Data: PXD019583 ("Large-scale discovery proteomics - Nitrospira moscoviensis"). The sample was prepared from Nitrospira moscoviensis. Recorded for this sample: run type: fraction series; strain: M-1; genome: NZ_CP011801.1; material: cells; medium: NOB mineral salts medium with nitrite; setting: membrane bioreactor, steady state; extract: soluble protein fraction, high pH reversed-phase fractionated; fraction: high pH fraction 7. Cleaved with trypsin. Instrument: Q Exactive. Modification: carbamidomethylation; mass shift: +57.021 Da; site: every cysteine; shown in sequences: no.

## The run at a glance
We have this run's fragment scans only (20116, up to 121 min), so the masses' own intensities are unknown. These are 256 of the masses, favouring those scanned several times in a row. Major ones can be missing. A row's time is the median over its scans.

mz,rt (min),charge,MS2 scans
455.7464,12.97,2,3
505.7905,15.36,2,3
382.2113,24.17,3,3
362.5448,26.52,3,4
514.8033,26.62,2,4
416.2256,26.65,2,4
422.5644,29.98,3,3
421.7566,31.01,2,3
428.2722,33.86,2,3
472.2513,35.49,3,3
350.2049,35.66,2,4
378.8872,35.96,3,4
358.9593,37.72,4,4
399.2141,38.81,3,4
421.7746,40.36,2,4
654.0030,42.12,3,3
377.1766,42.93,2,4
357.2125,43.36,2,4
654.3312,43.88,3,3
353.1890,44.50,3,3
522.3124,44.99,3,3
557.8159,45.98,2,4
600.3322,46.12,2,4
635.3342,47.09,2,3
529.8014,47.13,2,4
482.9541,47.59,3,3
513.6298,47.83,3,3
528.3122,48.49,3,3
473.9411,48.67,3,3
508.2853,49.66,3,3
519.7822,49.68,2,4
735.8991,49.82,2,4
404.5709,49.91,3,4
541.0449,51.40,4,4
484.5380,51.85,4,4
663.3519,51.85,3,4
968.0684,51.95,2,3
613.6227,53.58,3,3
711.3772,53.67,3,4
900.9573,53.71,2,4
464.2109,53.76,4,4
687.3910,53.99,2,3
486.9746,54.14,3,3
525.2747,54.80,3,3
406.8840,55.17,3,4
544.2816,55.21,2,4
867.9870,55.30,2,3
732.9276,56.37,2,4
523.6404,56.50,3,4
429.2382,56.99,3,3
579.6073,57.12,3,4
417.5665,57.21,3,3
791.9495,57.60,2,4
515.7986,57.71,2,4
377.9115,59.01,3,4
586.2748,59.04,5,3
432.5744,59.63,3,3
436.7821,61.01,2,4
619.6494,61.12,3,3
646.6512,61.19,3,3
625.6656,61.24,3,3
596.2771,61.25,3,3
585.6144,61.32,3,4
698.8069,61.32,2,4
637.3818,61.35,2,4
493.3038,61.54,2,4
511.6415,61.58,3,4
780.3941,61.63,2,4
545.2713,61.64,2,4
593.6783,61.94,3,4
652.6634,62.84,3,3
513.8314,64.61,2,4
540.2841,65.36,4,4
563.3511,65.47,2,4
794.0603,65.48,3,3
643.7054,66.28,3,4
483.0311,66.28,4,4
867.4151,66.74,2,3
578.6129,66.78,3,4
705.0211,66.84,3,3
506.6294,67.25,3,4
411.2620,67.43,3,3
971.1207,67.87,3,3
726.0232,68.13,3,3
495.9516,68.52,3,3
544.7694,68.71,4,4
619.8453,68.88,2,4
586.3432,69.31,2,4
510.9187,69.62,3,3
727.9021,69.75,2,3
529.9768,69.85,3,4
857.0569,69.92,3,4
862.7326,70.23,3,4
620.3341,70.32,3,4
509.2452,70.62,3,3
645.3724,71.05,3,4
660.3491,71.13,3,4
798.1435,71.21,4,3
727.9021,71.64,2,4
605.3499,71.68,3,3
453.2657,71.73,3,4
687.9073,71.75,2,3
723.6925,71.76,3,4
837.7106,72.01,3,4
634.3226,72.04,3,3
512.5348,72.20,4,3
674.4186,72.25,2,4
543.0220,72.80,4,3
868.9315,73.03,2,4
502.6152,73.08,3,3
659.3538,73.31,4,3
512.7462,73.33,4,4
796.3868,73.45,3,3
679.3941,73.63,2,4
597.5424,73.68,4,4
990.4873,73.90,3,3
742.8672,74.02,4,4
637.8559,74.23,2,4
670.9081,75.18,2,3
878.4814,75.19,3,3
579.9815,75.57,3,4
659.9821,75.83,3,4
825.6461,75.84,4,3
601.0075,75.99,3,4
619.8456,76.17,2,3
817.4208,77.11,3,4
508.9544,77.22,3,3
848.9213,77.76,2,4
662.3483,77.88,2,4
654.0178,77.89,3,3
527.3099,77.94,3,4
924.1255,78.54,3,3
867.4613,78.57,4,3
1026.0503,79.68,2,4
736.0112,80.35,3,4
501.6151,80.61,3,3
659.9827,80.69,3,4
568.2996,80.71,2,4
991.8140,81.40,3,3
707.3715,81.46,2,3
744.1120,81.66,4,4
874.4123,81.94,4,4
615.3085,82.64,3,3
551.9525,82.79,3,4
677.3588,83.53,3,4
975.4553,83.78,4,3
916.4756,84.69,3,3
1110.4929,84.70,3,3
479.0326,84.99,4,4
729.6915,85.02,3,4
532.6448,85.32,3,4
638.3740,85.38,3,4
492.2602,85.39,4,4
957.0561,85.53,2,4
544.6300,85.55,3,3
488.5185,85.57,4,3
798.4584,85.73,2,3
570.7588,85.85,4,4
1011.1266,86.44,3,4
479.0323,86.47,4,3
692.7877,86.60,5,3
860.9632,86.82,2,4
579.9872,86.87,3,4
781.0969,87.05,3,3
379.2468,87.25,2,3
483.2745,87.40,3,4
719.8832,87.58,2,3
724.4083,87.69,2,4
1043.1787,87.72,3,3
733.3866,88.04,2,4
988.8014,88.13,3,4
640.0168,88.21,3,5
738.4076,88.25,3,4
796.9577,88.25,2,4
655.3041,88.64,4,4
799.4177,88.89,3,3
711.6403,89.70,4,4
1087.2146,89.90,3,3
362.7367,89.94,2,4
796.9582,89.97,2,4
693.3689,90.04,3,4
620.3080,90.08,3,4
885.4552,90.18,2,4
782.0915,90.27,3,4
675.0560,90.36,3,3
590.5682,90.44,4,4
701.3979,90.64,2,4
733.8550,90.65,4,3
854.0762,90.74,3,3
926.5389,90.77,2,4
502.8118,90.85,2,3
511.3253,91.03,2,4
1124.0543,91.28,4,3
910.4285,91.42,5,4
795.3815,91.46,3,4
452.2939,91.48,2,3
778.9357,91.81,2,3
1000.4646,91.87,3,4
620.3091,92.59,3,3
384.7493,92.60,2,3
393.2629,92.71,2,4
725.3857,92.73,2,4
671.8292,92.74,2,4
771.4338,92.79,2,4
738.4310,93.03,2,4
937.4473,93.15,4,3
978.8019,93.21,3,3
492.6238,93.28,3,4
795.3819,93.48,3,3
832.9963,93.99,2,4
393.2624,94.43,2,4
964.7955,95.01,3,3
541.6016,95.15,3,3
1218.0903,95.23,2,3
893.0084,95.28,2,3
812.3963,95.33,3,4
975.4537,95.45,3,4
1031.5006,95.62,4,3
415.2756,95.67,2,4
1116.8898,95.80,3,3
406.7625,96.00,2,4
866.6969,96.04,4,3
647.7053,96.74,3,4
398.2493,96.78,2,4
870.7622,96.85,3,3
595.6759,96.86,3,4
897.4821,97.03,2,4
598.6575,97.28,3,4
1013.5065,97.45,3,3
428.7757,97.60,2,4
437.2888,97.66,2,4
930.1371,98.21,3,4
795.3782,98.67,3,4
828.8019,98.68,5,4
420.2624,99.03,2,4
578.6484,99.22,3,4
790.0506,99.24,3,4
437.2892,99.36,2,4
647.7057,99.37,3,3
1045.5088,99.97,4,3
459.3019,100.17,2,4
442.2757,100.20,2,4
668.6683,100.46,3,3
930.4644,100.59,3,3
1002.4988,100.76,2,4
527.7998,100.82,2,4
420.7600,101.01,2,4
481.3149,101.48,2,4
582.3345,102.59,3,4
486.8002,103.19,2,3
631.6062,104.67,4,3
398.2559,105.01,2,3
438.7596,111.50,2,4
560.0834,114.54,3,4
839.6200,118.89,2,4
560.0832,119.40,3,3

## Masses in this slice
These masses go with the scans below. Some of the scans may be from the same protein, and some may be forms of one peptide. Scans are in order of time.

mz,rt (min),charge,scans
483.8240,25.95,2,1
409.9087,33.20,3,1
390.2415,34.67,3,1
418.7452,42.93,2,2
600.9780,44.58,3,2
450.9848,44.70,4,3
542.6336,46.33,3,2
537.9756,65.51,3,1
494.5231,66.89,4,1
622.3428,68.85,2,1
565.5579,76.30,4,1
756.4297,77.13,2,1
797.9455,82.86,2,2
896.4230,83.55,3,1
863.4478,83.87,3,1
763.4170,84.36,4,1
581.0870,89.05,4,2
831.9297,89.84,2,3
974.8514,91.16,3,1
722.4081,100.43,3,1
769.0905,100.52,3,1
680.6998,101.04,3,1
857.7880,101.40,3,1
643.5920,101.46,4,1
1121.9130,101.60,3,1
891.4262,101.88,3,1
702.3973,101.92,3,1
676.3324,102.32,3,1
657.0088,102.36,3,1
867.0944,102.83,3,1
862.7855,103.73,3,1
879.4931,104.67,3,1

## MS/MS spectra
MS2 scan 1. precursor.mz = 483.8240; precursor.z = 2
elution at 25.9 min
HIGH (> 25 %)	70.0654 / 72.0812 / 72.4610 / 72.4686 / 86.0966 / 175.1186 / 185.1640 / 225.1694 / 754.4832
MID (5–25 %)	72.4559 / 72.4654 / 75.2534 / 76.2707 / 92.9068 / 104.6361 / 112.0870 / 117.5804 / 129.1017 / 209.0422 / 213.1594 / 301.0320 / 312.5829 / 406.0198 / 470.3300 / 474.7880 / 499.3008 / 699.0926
Proposed peptide: LVQLRPIK (0.60)
Source protein: Uncharacterized protein (NITMOv2_1725, A0A0K2GB22), if the peptide is right
What each peak is: 70.0654 = immonium P, 72.0812 = immonium V, 86.0966 = immonium L/I, 112.0870 = immonium R-NH3, 129.1017 = y1-H2O, 185.1640 = a2, 213.1594 = b2, 754.4832 = y6

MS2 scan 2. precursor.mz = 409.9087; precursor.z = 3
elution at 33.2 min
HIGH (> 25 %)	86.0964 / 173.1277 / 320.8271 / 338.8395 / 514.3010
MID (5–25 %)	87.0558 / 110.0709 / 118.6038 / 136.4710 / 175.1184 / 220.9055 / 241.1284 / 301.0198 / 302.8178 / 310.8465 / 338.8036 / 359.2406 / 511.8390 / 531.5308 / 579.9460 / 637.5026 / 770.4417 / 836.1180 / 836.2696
Proposed peptide: SLTRPLSNIAR (0.90)
Source protein: histidine kinase (NITMOv2_0714, A0A0K2G890)
What each peak is: 86.0964 = immonium L/I, 87.0558 = immonium N, 173.1277 = a2, 175.1184 = y1, 359.2406 = y3, 514.3010 = y9²⁺, 770.4417 = y7

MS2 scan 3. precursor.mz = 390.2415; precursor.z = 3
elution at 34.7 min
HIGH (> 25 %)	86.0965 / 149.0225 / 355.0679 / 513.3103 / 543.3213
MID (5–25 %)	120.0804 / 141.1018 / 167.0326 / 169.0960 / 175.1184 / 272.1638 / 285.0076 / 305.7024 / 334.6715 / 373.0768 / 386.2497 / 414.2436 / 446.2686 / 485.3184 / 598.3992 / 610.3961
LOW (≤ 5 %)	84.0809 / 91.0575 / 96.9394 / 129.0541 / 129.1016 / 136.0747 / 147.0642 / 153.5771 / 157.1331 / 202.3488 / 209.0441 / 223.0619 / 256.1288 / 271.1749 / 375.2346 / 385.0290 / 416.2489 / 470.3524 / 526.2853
Proposed peptide: RGTVVIPASLR (0.99)
Source protein: SpoVT-AbrB domain-containing protein (NITMOv2_3142, A0A0K2GF10)
What each peak is: 86.0965 = immonium L/I, 175.1184 = y1, 256.1288 = PAS internal, 271.1749 = y2-NH3, 272.1638 = y5²⁺, 375.2346 = y3, 386.2497 = a4, 414.2436 = b4, 446.2686 = y4, 485.3184 = a5, 513.3103 = b5, 543.3213 = y5

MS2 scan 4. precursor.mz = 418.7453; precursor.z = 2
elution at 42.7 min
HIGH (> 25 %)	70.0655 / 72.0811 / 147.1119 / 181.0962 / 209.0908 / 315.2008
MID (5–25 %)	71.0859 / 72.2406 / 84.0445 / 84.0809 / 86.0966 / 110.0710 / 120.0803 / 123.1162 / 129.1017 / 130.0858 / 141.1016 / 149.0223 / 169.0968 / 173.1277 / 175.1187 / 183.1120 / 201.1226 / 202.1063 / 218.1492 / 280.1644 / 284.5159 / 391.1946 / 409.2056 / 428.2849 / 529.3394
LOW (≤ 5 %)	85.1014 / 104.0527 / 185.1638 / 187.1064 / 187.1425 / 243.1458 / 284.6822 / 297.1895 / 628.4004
Proposed peptide: unassigned

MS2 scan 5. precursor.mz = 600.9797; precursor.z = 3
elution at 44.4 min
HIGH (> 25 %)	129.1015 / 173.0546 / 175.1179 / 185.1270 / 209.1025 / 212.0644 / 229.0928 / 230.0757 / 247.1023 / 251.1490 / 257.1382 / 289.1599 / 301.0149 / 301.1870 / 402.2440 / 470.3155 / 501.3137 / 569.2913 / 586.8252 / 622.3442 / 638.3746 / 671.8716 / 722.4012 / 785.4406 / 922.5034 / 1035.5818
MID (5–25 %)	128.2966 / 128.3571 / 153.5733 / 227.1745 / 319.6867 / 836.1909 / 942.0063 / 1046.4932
Proposed peptide: DGGQTVAHLHFHVLGGR (0.99)
Source protein: Putative HIT-like protein (NITMOv2_0845, A0A0K2G8L1)
What each peak is: 173.0546 = b2, 175.1179 = y1, 209.1025 = AH internal, 212.0644 = b3-H2O, 230.0757 = b3, 251.1490 = HL internal, 289.1599 = y3, 319.6867 = y6²⁺, 402.2440 = y4, 501.3137 = y5, 586.8252 = y10²⁺, 622.3442 = y11²⁺, 638.3746 = y6, 671.8716 = y12²⁺, 722.4012 = y13²⁺, 785.4406 = y7, 922.5034 = y8, 1035.5818 = y9

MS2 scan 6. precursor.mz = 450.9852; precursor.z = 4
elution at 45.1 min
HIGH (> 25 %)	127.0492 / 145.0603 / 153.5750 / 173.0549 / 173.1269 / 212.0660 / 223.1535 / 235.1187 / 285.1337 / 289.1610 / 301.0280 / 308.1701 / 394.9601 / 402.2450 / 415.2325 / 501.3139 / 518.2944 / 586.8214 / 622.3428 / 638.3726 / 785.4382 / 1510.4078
Same neutral mass as scan 5, in a different charge state. The peaks in common include scan 5's b2, y3, y4, y5, y6, y7, y10²⁺ and y11²⁺.
Proposed peptide: DGGQTVAHLHFHVLGGR (0.99)
Source protein: Putative HIT-like protein (NITMOv2_0845, A0A0K2G8L1)
What each peak is: 145.0603 = a2, 173.0549 = b2, 212.0660 = b3-H2O, 285.1337 = HF internal, 289.1610 = y3, 308.1701 = y8³⁺, 402.2450 = y4, 415.2325 = y11³⁺, 501.3139 = y5, 518.2944 = y9²⁺, 586.8214 = y10²⁺, 622.3428 = y11²⁺, 638.3726 = y6, 785.4382 = y7

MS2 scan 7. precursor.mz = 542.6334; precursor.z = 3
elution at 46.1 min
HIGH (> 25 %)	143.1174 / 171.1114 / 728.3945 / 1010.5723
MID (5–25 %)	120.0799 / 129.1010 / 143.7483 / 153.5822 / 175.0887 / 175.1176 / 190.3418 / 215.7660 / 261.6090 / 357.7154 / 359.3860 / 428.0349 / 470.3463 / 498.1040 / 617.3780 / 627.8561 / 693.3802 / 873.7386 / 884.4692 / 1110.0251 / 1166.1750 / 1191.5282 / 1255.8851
Proposed peptide: AVAMSRPAGAPPVFVR (0.90)
Source protein: histidine kinase (NITMOv2_0714, A0A0K2G890)
What each peak is: 120.0799 = immonium F, 143.1174 = a2, 171.1114 = b2, 175.1176 = y1, 357.7154 = y6²⁺, 617.3780 = y5, 728.3945 = y14²⁺, 1010.5723 = y10

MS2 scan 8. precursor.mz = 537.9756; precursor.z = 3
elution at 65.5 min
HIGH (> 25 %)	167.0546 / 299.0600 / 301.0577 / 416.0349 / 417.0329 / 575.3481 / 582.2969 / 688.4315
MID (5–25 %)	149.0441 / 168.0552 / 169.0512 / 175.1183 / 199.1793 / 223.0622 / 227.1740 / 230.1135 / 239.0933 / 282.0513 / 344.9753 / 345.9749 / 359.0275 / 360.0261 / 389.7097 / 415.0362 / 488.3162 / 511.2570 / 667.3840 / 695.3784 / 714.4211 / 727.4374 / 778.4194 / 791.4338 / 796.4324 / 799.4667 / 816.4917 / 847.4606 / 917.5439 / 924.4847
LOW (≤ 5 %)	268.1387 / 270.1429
Proposed peptide: QRPEAITQISSLLR (0.99)
Source protein: XRE family transcriptional regulator (NITMOv2_4844, A0A0K2GKR1)
What each peak is: 175.1183 = y1, 268.1387 = b2-NH3, 389.7097 = b7-H2O²⁺, 488.3162 = y4, 511.2570 = b4, 575.3481 = y5, 582.2969 = b5, 667.3840 = a6, 688.4315 = y6, 695.3784 = b6, 778.4194 = b7-H2O, 796.4324 = b7, 799.4667 = y7-NH3, 816.4917 = y7, 917.5439 = y8, 924.4847 = b8

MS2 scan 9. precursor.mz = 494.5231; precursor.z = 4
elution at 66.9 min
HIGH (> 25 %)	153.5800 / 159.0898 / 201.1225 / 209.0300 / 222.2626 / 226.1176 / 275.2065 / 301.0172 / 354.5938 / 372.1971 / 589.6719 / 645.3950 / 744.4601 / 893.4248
Proposed peptide: VEWGHAVNPQLVADALKK (0.60)
Source protein: Serine-glyoxylate transaminase (sgaA, A0A0K2GGS4), if the peptide is right
What each peak is: 159.0898 = immonium W, 201.1225 = a2, 226.1176 = PQ internal, 275.2065 = y2, 645.3950 = y6, 744.4601 = y7, 893.4248 = b8

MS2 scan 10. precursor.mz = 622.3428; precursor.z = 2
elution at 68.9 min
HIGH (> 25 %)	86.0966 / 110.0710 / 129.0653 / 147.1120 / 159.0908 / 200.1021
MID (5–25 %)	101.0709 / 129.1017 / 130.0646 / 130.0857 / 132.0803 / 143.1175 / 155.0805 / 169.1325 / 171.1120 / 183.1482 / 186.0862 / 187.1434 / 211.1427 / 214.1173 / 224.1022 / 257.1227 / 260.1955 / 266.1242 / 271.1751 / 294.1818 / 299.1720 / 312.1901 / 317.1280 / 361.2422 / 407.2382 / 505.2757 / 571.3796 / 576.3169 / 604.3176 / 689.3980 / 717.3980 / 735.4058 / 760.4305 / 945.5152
Proposed peptide: GAAVGQALANMLK (0.99)
Source protein: Arginine--tRNA ligase (argS, A0A0K2GGE3)
What each peak is: 86.0966 = immonium L/I, 101.0709 = a2, 129.0653 = b2, 129.1017 = y1-H2O, 130.0857 = y1-NH3, 143.1175 = AV-CO internal, 147.1120 = y1, 171.1120 = AV internal, 186.0862 = GQ internal, 200.1021 = b3, 257.1227 = GQA internal, 260.1955 = y2, 271.1751 = a4, 299.1720 = b4, 317.1280 = ANM internal, 505.2757 = y4, 576.3169 = y5, 689.3980 = y6, 760.4305 = y7, 945.5152 = y9

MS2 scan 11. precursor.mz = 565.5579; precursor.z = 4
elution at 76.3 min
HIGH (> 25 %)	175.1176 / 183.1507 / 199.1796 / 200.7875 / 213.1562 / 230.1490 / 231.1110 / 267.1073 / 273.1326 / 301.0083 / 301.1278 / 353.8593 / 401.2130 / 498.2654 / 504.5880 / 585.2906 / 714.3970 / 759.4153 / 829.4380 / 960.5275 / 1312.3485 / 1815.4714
Proposed peptide: TKLVDFGLRPLFEASSPPER (0.90)
Source protein: histidine kinase (NITMOv2_0714, A0A0K2G890)
What each peak is: 175.1176 = y1, 230.1490 = b2, 401.2130 = y3, 498.2654 = y4

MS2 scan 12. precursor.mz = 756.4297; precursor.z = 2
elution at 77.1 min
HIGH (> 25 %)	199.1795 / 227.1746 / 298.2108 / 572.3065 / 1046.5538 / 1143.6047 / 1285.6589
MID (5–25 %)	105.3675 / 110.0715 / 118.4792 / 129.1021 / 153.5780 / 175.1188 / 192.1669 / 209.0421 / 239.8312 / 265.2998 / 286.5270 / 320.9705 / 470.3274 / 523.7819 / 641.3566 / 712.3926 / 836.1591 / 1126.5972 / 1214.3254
Proposed peptide: LIAAPPSLFEQVAR (0.90)
Source protein: HPr kinase (NITMOv2_2455, A0A0K2GD44)
What each peak is: 175.1188 = y1, 199.1795 = a2, 227.1746 = b2, 298.2108 = b3, 523.7819 = y9²⁺, 572.3065 = y10²⁺, 1046.5538 = y9, 1126.5972 = y10-NH3, 1143.6047 = y10

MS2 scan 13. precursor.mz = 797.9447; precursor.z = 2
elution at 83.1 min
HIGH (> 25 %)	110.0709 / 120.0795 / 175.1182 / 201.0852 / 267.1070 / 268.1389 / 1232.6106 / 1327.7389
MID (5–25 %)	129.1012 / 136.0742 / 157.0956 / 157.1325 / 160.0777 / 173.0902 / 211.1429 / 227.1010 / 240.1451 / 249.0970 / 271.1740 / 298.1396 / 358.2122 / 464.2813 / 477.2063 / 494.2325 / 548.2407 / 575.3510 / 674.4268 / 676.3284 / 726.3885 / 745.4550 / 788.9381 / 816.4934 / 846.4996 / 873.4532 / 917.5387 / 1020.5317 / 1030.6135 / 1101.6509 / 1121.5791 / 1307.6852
Compared with scan 8, this peptide measures about 17.03 Da lighter. The peaks in common include that scan's y1, y5, y7 and y8. Shifted by that mass: that scan's b4 to 494.2325.
Proposed peptide: [Gln->pyro-Glu]-QRPEAITQISSLLR (0.99)
Source protein: XRE family transcriptional regulator (NITMOv2_4844, A0A0K2GKR1)
What each peak is: 173.0902 = EA-CO internal, 175.1182 = y1, 201.0852 = EA internal, 227.1010 = PE internal, 240.1451 = a2, 268.1389 = b2, 271.1740 = y2-NH3, 298.1396 = PEA internal, 477.2063 = b4-NH3, 494.2325 = b4, 548.2407 = b5-NH3, 575.3510 = y5, 788.9381 = prec-H2O²⁺, 816.4934 = y7, 917.5387 = y8, 1020.5317 = b9, 1030.6135 = y9, 1101.6509 = y10, 1307.6852 = b12, 1327.7389 = y12

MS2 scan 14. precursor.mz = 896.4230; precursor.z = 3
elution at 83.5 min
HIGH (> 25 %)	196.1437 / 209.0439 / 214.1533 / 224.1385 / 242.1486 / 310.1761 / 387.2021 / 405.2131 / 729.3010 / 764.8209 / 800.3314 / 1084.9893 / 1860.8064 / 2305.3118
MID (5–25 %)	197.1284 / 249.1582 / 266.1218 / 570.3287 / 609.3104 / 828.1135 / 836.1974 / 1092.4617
Proposed peptide: QLYIPPGCAHGFCVTSEGAAFLYK picked at isotope +1 (0.60)
Source protein: dTDP-4-dehydrorhamnose 3,5-epimerase (rmlC, A0A0K2GIC6), if the peptide is right
What each peak is: 214.1533 = a2, 224.1385 = b2-H2O, 242.1486 = b2, 310.1761 = y2, 387.2021 = b3-H2O, 405.2131 = b3, 570.3287 = y4, 1084.9893 = y20²⁺

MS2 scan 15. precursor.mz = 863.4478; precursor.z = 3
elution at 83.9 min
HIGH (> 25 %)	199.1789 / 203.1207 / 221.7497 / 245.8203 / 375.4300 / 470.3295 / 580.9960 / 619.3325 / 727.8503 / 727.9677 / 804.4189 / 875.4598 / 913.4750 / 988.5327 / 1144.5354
Proposed peptide: MVSQGRPCVEILTQLASTQEALR picked at isotope +1 (0.60)
Source protein: Putative Copper-sensing transcriptional repressor csoR (NITMOv2_3083, A0A0K2GFV7), if the peptide is right
What each peak is: 203.1207 = a2, 727.8503 = b13-NH3²⁺, 804.4189 = y7, 875.4598 = y8, 988.5327 = y9, 1144.5354 = b10

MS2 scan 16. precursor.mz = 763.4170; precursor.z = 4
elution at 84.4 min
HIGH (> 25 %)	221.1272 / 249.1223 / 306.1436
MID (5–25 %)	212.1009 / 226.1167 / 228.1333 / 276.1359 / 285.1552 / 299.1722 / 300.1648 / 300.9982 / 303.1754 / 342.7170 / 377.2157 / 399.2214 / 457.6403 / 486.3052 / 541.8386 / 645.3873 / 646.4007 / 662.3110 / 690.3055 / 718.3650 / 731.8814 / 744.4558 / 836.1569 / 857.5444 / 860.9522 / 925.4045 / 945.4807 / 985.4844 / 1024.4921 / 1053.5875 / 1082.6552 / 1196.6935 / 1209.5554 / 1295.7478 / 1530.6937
Proposed peptide: TFGVQATEIKVEWGHAVNPQLVADALKK picked at isotope +1 (0.90)
Source protein: Serine-glyoxylate transaminase (sgaA, A0A0K2GGS4)
What each peak is: 212.1009 = NP internal, 221.1272 = a2, 226.1167 = PQ internal, 228.1333 = VQ internal, 249.1223 = b2, 285.1552 = GVQ internal, 299.1722 = VQA internal, 306.1436 = b3, 399.2214 = LVAD internal, 541.8386 = y10²⁺, 645.3873 = y6, 744.4558 = y7, 857.5444 = y8, 1082.6552 = y10, 1196.6935 = y11, 1295.7478 = y12

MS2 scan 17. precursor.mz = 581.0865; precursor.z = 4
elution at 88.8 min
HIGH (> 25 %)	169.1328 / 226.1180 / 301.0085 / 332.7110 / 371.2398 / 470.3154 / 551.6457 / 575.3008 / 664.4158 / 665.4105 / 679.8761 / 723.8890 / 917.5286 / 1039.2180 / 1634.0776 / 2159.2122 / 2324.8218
Proposed peptide: LSGPLLDRLDIHLDVPPVPVR (0.60)
Source protein: AAA+ ATPase domain-containing protein (NITMOv2_2237, A0A0K2GCH9), if the peptide is right
What each peak is: 332.7110 = y6²⁺, 371.2398 = y3, 470.3154 = y4, 664.4158 = y6, 917.5286 = b17-H2O²⁺

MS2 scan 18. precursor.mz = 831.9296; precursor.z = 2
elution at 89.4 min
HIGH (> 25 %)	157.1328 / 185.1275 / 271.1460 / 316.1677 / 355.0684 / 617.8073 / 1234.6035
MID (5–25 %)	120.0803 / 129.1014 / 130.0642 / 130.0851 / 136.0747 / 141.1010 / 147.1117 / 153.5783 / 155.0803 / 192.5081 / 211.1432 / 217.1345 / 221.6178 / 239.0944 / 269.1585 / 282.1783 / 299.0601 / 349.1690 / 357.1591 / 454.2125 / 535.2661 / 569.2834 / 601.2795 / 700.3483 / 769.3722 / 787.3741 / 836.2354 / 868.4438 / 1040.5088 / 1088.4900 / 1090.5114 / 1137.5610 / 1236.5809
Proposed peptide: ALMLPPGMAFVSVSDK (0.99)
Source protein: Serine-glyoxylate transaminase (sgaA, A0A0K2GGS4)
What each peak is: 120.0803 = immonium F, 129.1014 = y1-H2O, 130.0851 = y1-NH3, 147.1117 = y1, 155.0803 = PG internal, 157.1328 = a2, 185.1275 = b2, 211.1432 = LP internal, 316.1677 = b3, 349.1690 = y3, 357.1591 = PGMA internal, 454.2125 = PPGMA internal, 535.2661 = y5, 569.2834 = y11²⁺, 601.2795 = PPGMAF internal, 617.8073 = y12²⁺, 1040.5088 = y10, 1137.5610 = y11, 1234.6035 = y12

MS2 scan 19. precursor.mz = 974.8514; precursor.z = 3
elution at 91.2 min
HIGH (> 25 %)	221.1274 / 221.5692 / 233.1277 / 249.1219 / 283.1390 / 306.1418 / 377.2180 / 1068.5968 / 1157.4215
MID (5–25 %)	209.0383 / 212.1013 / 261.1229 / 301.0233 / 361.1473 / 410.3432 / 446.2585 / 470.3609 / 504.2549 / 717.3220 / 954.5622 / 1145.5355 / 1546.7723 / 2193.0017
Proposed peptide: TFGVQATEIKVEWGHAVNPQLVADALK picked at isotope +1 (0.60)
Source protein: Serine-glyoxylate transaminase (sgaA, A0A0K2GGS4), if the peptide is right
What each peak is: 212.1013 = NP internal, 221.1274 = a2, 249.1219 = b2, 306.1418 = b3, 446.2585 = y4, 954.5622 = y9, 1068.5968 = y10, 1546.7723 = b14

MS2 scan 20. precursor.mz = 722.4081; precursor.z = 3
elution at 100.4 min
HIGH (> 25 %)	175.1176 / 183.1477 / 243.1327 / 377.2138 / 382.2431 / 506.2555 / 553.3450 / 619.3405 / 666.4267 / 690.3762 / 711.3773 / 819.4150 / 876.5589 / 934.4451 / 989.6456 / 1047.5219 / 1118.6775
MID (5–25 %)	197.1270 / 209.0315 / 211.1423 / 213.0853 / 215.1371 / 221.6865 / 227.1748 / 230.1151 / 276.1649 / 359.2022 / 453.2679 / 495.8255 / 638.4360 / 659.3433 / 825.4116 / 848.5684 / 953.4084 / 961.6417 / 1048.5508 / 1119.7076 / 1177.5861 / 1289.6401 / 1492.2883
Proposed peptide: RIPSVLPLLELDEAIETTR (0.99)
Source protein: AAA+ ATPase domain-containing protein (NITMOv2_2237, A0A0K2GCH9)
What each peak is: 175.1176 = y1, 183.1477 = IP-CO internal, 211.1423 = IP internal, 215.1371 = LE-CO internal, 227.1748 = LL internal, 243.1327 = LE internal, 276.1649 = y2, 359.2022 = y3-H2O, 377.2138 = y3, 382.2431 = b7²⁺, 453.2679 = PLLE internal, 506.2555 = y4, 553.3450 = b5, 619.3405 = y5, 638.4360 = a6, 666.4267 = b6, 690.3762 = y6, 819.4150 = y7, 848.5684 = a8, 876.5589 = b8, 934.4451 = y8, 989.6456 = b9, 1047.5219 = y9, 1118.6775 = b10, 1289.6401 = y11

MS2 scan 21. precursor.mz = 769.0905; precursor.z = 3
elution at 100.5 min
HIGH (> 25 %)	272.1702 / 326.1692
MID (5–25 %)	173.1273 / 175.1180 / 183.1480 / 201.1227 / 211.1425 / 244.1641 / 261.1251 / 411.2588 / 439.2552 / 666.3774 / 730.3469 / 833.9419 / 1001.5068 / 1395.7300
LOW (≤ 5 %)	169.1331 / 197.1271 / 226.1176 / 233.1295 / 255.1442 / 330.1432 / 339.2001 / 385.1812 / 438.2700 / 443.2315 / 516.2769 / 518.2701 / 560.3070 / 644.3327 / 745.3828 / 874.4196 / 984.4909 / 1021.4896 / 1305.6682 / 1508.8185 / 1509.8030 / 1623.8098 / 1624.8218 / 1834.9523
Proposed peptide: VTPLDIPGALVIDPDVFRDPR (0.90)
Source protein: dTDP-4-dehydrorhamnose 3,5-epimerase (rmlC, A0A0K2GIC6)
What each peak is: 173.1273 = a2, 175.1180 = y1, 183.1480 = PL-CO internal, 201.1227 = b2, 211.1425 = PL internal, 226.1176 = PGA internal, 255.1442 = y2-NH3, 272.1702 = y2, 326.1692 = PLD internal, 339.2001 = IPGA internal, 411.2588 = b4, 438.2700 = PGALV internal, 439.2552 = PLDI internal, 518.2701 = DVFR internal, 730.3469 = PDVFRD internal, 833.9419 = y15²⁺, 984.4909 = y8-NH3, 1001.5068 = y8

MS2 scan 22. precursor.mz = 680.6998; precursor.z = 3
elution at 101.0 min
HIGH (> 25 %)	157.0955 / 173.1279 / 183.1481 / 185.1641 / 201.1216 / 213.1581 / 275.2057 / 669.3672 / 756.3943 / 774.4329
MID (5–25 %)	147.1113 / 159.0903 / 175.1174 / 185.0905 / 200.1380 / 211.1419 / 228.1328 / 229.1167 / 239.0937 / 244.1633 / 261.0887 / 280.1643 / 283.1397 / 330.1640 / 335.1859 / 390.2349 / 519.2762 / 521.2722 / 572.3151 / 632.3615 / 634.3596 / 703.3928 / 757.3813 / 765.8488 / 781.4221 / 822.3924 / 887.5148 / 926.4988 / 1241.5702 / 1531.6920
Proposed peptide: TVELNQSPANVLAAIEAATK (0.90)
Source protein: Uncharacterized protein (NITMOv2_1725, A0A0K2GB22)
What each peak is: 147.1113 = y1, 173.1279 = a2, 201.1216 = b2, 283.1397 = PAN internal, 330.1640 = b3, 390.2349 = y4, 519.2762 = y5, 632.3615 = y6, 669.3672 = y14-H2O²⁺, 703.3928 = y7, 774.4329 = y8, 887.5148 = y9

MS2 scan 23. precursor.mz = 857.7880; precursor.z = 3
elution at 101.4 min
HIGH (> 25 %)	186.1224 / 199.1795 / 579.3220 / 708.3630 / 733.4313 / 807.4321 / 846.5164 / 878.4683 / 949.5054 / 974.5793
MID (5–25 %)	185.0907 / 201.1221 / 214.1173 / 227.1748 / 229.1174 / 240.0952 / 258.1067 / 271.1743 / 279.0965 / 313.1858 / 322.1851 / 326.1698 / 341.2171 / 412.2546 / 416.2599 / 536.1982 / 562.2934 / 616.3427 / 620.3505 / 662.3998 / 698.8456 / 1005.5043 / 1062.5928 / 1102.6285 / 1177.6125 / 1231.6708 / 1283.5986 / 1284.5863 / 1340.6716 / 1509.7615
Proposed peptide: IINAIHALQQEYDLAAVEYGALR (0.99)
Source protein: Uncharacterized protein (NITMOv2_1725, A0A0K2GB22)
What each peak is: 199.1795 = a2, 201.1221 = DL-CO internal, 227.1748 = b2, 229.1174 = DL internal, 240.0952 = QE-H2O internal, 258.1067 = QE internal, 271.1743 = y2-NH3, 279.0965 = YD internal, 313.1858 = ALQ internal, 322.1851 = AIH internal, 341.2171 = b3, 412.2546 = b4, 416.2599 = y4, 536.1982 = QEYD internal, 562.2934 = y5-NH3, 579.3220 = y5, 616.3427 = b11²⁺, 662.3998 = b6, 708.3630 = y6, 733.4313 = b7, 807.4321 = y7, 846.5164 = b8, 878.4683 = y8, 949.5054 = y9, 974.5793 = b9, 1062.5928 = y10, 1102.6285 = b10, 1177.6125 = y11, 1231.6708 = b11, 1340.6716 = y12, 1509.7615 = b13

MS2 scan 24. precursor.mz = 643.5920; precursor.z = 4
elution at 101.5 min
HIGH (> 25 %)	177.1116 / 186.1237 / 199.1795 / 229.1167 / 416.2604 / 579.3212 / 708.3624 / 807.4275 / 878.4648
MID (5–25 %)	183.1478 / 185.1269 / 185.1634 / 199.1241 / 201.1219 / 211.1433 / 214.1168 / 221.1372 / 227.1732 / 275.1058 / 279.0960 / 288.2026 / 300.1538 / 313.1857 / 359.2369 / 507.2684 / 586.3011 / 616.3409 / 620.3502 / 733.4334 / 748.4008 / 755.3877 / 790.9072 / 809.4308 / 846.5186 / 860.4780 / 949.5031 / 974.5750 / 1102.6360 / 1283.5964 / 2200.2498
Same neutral mass as scan 23, in a different charge state and at about the same time. Shared peaks include scan 23's b10, b11²⁺, y4, y5, y6, y7, y8 and y9.
Proposed peptide: IINAIHALQQEYDLAAVEYGALR (0.99)
Source protein: Uncharacterized protein (NITMOv2_1725, A0A0K2GB22)
What each peak is: 185.1269 = AI internal, 199.1795 = a2, 201.1219 = DL-CO internal, 227.1732 = b2, 229.1167 = DL internal, 279.0960 = YD internal, 288.2026 = y2, 300.1538 = DLA internal, 313.1857 = ALQ internal, 359.2369 = y3, 416.2604 = y4, 579.3212 = y5, 616.3409 = b11²⁺, 708.3624 = y6, 733.4334 = b7, 755.3877 = b13²⁺, 807.4275 = y7, 846.5186 = b8, 878.4648 = y8, 949.5031 = y9, 974.5750 = b9, 1102.6360 = b10

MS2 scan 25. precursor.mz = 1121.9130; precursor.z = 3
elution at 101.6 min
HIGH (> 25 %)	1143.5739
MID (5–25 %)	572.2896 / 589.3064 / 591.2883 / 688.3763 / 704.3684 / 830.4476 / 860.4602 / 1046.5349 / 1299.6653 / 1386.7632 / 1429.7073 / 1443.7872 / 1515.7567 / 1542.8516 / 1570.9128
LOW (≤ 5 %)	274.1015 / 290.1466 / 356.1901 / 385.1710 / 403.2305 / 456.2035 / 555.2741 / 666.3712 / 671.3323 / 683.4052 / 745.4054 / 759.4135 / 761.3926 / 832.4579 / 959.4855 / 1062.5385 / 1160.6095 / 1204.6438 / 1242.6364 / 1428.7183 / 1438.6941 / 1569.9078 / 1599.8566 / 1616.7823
Proposed peptide: LTLQNLPGHADLLGVGFTSEGVPSEAAVWIDR picked at isotope +1 (0.99)
Source protein: Putative Peptidase U62, TldE-like (NITMOv2_4830, A0A0K2GJR6)
What each peak is: 274.1015 = SEG internal, 290.1466 = y2, 356.1901 = LQN internal, 385.1710 = PSEA internal, 403.2305 = y3, 456.2035 = PSEAA internal, 555.2741 = PSEAAV internal, 572.2896 = y10²⁺, 589.3064 = y4, 591.2883 = PGHADL internal, 666.3712 = b6-NH3, 683.4052 = b6, 688.3763 = y5, 759.4135 = y6, 830.4476 = y7, 959.4855 = y8, 1046.5349 = y9, 1143.5739 = y10, 1160.6095 = b11, 1242.6364 = y11, 1299.6653 = y12, 1386.7632 = b13, 1428.7183 = y13, 1443.7872 = b14, 1515.7567 = y14, 1542.8516 = b15, 1599.8566 = b16, 1616.7823 = y15

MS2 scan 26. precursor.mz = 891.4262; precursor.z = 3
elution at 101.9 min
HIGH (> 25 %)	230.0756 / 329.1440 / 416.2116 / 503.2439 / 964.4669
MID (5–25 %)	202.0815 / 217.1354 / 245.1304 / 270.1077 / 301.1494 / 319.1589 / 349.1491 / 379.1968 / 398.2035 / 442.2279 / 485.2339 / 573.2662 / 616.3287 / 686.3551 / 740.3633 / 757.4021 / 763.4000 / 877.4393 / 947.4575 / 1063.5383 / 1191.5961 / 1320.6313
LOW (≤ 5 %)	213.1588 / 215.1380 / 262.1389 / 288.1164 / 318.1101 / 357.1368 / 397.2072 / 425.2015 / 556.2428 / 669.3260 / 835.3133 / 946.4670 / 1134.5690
Proposed peptide: NDVLMLASSGTGGM[Oxidation]EGAVSNFLSPGDK picked at isotope +2 (0.90)
Source protein: Serine-glyoxylate transaminase (sgaA, A0A0K2GGS4)
What each peak is: 202.0815 = a2, 213.1588 = VL internal, 217.1354 = LM-CO internal, 230.0756 = b2, 245.1304 = LM internal, 262.1389 = y2, 270.1077 = PGD internal, 301.1494 = a3, 319.1589 = y3, 329.1440 = b3, 349.1491 = SNF internal, 357.1368 = SPGD internal, 398.2035 = y4-H2O, 416.2116 = y4, 425.2015 = b4-NH3, 442.2279 = b4, 485.2339 = y5-H2O, 503.2439 = y5, 556.2428 = b5-NH3, 573.2662 = b5, 616.3287 = y6, 669.3260 = b6-NH3, 686.3551 = b6, 740.3633 = b7-NH3, 763.4000 = y7, 877.4393 = y8, 946.4670 = y9-H2O, 964.4669 = y9, 1063.5383 = y10, 1134.5690 = y11, 1191.5961 = y12, 1320.6313 = y13

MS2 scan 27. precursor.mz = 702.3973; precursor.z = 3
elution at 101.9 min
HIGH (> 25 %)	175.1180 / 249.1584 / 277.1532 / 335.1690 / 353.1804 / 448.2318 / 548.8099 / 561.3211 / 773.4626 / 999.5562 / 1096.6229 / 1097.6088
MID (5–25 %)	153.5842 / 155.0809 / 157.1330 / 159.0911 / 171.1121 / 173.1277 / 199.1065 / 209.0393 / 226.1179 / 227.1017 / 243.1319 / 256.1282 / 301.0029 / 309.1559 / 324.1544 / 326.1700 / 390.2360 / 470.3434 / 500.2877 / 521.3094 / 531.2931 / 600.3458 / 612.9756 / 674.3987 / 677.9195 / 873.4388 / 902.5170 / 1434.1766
Proposed peptide: YLLAPGPTPVPPEVLLAMAR (0.99)
Source protein: Serine-glyoxylate transaminase (sgaA, A0A0K2GGS4)
What each peak is: 155.0809 = PG internal, 171.1121 = PT-CO internal, 175.1180 = y1, 199.1065 = PT internal, 226.1179 = APG internal, 227.1017 = PE internal, 249.1584 = a2, 256.1282 = GPT internal, 277.1532 = b2, 324.1544 = PPE internal, 326.1700 = PEV internal, 353.1804 = PGPT internal, 390.2360 = b3, 448.2318 = y4, 500.2877 = y9²⁺, 548.8099 = y10²⁺, 561.3211 = y5, 674.3987 = y6, 773.4626 = y7, 902.5170 = y8, 999.5562 = y9, 1096.6229 = y10

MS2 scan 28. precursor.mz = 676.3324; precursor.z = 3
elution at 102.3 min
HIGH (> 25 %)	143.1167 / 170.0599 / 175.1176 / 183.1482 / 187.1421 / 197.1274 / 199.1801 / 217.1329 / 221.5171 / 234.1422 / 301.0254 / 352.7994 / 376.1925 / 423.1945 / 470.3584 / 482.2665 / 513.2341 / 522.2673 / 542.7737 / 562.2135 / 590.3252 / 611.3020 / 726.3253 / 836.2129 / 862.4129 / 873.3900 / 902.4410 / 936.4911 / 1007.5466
Proposed peptide: VN[Deamidated]GLHPFIGAFFDEFTSK (0.85)
Source protein: Uncharacterized protein (NITMOv2_1725, A0A0K2GB22)
What each peak is: 234.1422 = y2, 423.1945 = N[Deamidated]GLH internal, 482.2665 = y4, 522.2673 = b5, 611.3020 = y5, 726.3253 = y6, 873.3900 = y7, 936.4911 = b9, 1007.5466 = b10

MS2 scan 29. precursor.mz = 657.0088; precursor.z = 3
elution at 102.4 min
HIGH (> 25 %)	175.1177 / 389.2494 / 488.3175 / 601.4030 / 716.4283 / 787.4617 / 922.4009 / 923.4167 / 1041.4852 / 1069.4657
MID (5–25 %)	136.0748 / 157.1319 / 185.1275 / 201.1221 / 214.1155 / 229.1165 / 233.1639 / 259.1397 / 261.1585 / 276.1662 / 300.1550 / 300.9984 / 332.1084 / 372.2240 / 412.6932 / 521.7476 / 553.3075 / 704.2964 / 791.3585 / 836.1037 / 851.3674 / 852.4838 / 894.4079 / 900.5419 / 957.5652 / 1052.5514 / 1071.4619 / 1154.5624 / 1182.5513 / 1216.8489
Proposed peptide: MTGREEFAFLADLVLTR (0.99)
Source protein: Putative Peptidase U62, TldE-like (NITMOv2_4830, A0A0K2GJR6)
What each peak is: 157.1319 = LA-CO internal, 175.1177 = y1, 185.1275 = LA internal, 201.1221 = DL-CO internal, 229.1165 = DL internal, 233.1639 = FL-CO internal, 259.1397 = y2-NH3, 261.1585 = FL internal, 276.1662 = y2, 300.1550 = LAD internal, 372.2240 = y3-NH3, 389.2494 = y3, 488.3175 = y4, 601.4030 = y5, 704.2964 = b6, 716.4283 = y6, 787.4617 = y7, 851.3674 = b7, 894.4079 = a8, 900.5419 = y8, 922.4009 = b8, 1069.4657 = b9, 1154.5624 = a10, 1182.5513 = b10

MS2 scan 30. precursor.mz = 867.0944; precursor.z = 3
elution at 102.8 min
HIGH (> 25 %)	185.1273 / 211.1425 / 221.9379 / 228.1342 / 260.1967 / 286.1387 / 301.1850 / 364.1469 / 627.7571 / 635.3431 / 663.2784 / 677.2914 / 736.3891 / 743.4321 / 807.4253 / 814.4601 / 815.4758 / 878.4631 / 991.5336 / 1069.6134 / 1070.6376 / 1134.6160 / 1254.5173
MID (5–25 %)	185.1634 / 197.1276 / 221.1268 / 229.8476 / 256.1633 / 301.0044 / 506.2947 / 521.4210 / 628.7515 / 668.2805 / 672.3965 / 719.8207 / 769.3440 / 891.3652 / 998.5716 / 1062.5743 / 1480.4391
Proposed peptide: LSHM[Oxidation]GYADTFDVIAALAATEM[Oxidation]VLK (0.90)
Source protein: Serine-glyoxylate transaminase (sgaA, A0A0K2GGS4)
What each peak is: 185.1273 = IA internal, 256.1633 = IAA internal, 260.1967 = y2, 364.1469 = DTF internal, 506.2947 = y4, 627.7571 = b11²⁺, 635.3431 = y5, 668.2805 = b12-H2O²⁺, 677.2914 = b12²⁺, 736.3891 = y6, 743.4321 = y7-CH4SO, 769.3440 = b14²⁺, 807.4253 = y7, 814.4601 = y8-CH4SO, 878.4631 = y8, 891.3652 = b8, 1062.5743 = y10, 1254.5173 = b11

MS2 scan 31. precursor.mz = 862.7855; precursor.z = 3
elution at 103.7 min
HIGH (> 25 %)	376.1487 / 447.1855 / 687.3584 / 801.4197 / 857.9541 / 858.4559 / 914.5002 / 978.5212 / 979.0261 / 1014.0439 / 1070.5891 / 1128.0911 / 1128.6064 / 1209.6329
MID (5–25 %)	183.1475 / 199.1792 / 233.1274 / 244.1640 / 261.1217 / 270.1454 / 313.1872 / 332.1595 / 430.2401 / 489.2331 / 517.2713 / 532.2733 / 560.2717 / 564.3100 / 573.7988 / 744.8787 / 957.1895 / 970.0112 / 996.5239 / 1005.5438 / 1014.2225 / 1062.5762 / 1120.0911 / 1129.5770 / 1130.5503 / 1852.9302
Proposed peptide: APYDIAQIIIDNLPAREELFER (0.99)
Source protein: Arginine--tRNA ligase (argS, A0A0K2GGE3)
What each peak is: 233.1274 = PY-CO internal, 261.1217 = PY internal, 313.1872 = IAQ internal, 332.1595 = b3, 376.1487 = PYD internal, 447.1855 = b4, 489.2331 = PYDI internal, 532.2733 = a5, 560.2717 = b5, 564.3100 = y4, 573.7988 = y9²⁺, 687.3584 = y11²⁺, 744.8787 = y12²⁺, 801.4197 = y13²⁺, 857.9541 = y14²⁺, 858.4559 = y14²⁺ 13C, 914.5002 = y15²⁺, 970.0112 = y16-NH3²⁺, 978.5212 = y16²⁺, 979.0261 = y16²⁺ 13C, 1005.5438 = y17-NH3²⁺, 1014.0439 = y17²⁺, 1070.5891 = y18²⁺, 1128.0911 = y19²⁺, 1129.5770 = y9-NH3, 1209.6329 = y20²⁺

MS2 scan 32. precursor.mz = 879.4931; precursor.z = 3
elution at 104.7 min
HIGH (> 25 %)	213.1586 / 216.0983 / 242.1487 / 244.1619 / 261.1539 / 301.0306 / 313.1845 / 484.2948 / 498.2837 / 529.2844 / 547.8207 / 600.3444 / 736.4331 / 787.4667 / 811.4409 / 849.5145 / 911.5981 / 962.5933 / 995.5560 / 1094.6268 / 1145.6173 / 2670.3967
Proposed peptide: GRQDILQLAVLVANTEQGIAQLASK (0.60)
Source protein: Chromosome partition protein Smc (smc, A0A0K2G869), if the peptide is right
What each peak is: 213.1586 = VL internal, 216.0983 = NT internal, 242.1487 = LQ internal, 313.1845 = QLA internal, 498.2837 = b9²⁺, 547.8207 = b10²⁺, 600.3444 = y6-NH3, 787.4667 = y8, 811.4409 = b7, 995.5560 = b9, 1094.6268 = b10, 1145.6173 = y11

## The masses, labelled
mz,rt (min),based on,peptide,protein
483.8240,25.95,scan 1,LVQLRPIK (uncertain),"Uncharacterized protein (A0A0K2GB22), if the peptide is right"
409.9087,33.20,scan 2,SLTRPLSNIAR,histidine kinase (A0A0K2G890)
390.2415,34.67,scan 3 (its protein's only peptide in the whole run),RGTVVIPASLR,SpoVT-AbrB domain-containing protein (A0A0K2GF10) (rests on one peptide)
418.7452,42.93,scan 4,unassigned,-
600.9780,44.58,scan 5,DGGQTVAHLHFHVLGGR,Putative HIT-like protein (A0A0K2G8L1)
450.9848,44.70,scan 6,DGGQTVAHLHFHVLGGR,Putative HIT-like protein (A0A0K2G8L1)
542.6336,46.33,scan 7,AVAMSRPAGAPPVFVR,histidine kinase (A0A0K2G890)
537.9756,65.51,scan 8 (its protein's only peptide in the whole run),QRPEAITQISSLLR,XRE family transcriptional regulator (A0A0K2GKR1) (rests on one peptide)
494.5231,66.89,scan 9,VEWGHAVNPQLVADALKK (uncertain),"sgaA, if the peptide is right"
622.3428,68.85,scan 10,GAAVGQALANMLK,argS
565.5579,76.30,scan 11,TKLVDFGLRPLFEASSPPER,histidine kinase (A0A0K2G890)
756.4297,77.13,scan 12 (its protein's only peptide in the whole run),LIAAPPSLFEQVAR,HPr kinase (A0A0K2GD44) (rests on one peptide)
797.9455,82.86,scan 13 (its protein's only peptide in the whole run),[Gln->pyro-Glu]-QRPEAITQISSLLR,XRE family transcriptional regulator (A0A0K2GKR1) (rests on one peptide)
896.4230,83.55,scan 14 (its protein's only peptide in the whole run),QLYIPPGCAHGFCVTSEGAAFLYK picked at isotope +1 (uncertain),"rmlC, if the peptide is right (rests on one peptide)"
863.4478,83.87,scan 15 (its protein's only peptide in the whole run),MVSQGRPCVEILTQLASTQEALR picked at isotope +1 (uncertain),"Putative Copper-sensing transcriptional repressor csoR (A0A0K2GFV7), if the peptide is right (rests on one peptide)"
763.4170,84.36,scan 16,TFGVQATEIKVEWGHAVNPQLVADALKK picked at isotope +1,sgaA
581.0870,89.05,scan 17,LSGPLLDRLDIHLDVPPVPVR (uncertain),"AAA+ ATPase domain-containing protein (A0A0K2GCH9), if the peptide is right"
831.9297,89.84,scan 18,ALMLPPGMAFVSVSDK,sgaA
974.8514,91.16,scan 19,TFGVQATEIKVEWGHAVNPQLVADALK picked at isotope +1 (uncertain),"sgaA, if the peptide is right"
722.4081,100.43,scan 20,RIPSVLPLLELDEAIETTR,AAA+ ATPase domain-containing protein (A0A0K2GCH9)
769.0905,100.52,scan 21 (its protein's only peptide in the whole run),VTPLDIPGALVIDPDVFRDPR,rmlC (rests on one peptide)
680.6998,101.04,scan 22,TVELNQSPANVLAAIEAATK,Uncharacterized protein (A0A0K2GB22)
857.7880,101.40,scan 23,IINAIHALQQEYDLAAVEYGALR,Uncharacterized protein (A0A0K2GB22)
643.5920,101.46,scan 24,IINAIHALQQEYDLAAVEYGALR,Uncharacterized protein (A0A0K2GB22)
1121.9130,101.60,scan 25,LTLQNLPGHADLLGVGFTSEGVPSEAAVWIDR picked at isotope +1,"Putative Peptidase U62, TldE-like (A0A0K2GJR6)"
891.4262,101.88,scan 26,NDVLMLASSGTGGM[Oxidation]EGAVSNFLSPGDK picked at isotope +2,sgaA
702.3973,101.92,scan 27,YLLAPGPTPVPPEVLLAMAR,sgaA
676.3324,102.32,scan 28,VN[Deamidated]GLHPFIGAFFDEFTSK,Uncharacterized protein (A0A0K2GB22)
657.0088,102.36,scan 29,MTGREEFAFLADLVLTR,"Putative Peptidase U62, TldE-like (A0A0K2GJR6)"
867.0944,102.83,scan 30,LSHM[Oxidation]GYADTFDVIAALAATEM[Oxidation]VLK,sgaA
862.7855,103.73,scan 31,APYDIAQIIIDNLPAREELFER,argS
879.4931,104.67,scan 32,GRQDILQLAVLVANTEQGIAQLASK (uncertain),"smc, if the peptide is right"

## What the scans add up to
- Scans 2, 7 and 11: 3 peptides of histidine kinase (NITMOv2_0714, A0A0K2G890). These scans cover residues 48-67, 143-158 and 198-208 of its 618 residues.
- Scans 10 and 31: 2 peptides of Arginine--tRNA ligase (argS, A0A0K2GGE3). These scans cover residues 66-87 and 150-162 of its 576 residues.
- Scans 16, 18, 26, 27 and 30: 5 peptides of Serine-glyoxylate transaminase (sgaA, A0A0K2GGS4). These scans cover residues 5-24, 53-79, 98-125, 192-207 and 335-358 of its 380 residues. Scans 9 and 19 may belong here too.
- Scans 22, 23, 24 and 28: 3 peptides of Uncharacterized protein (NITMOv2_1725, A0A0K2GB22). These scans cover residues 501-518, 764-786 and 825-844 of its 851 residues. Scan 1 may belong here too.
- Scans 25 and 29: 2 peptides of Putative Peptidase U62, TldE-like (NITMOv2_4830, A0A0K2GJR6). These scans cover residues 13-29 and 278-309 of its 448 residues.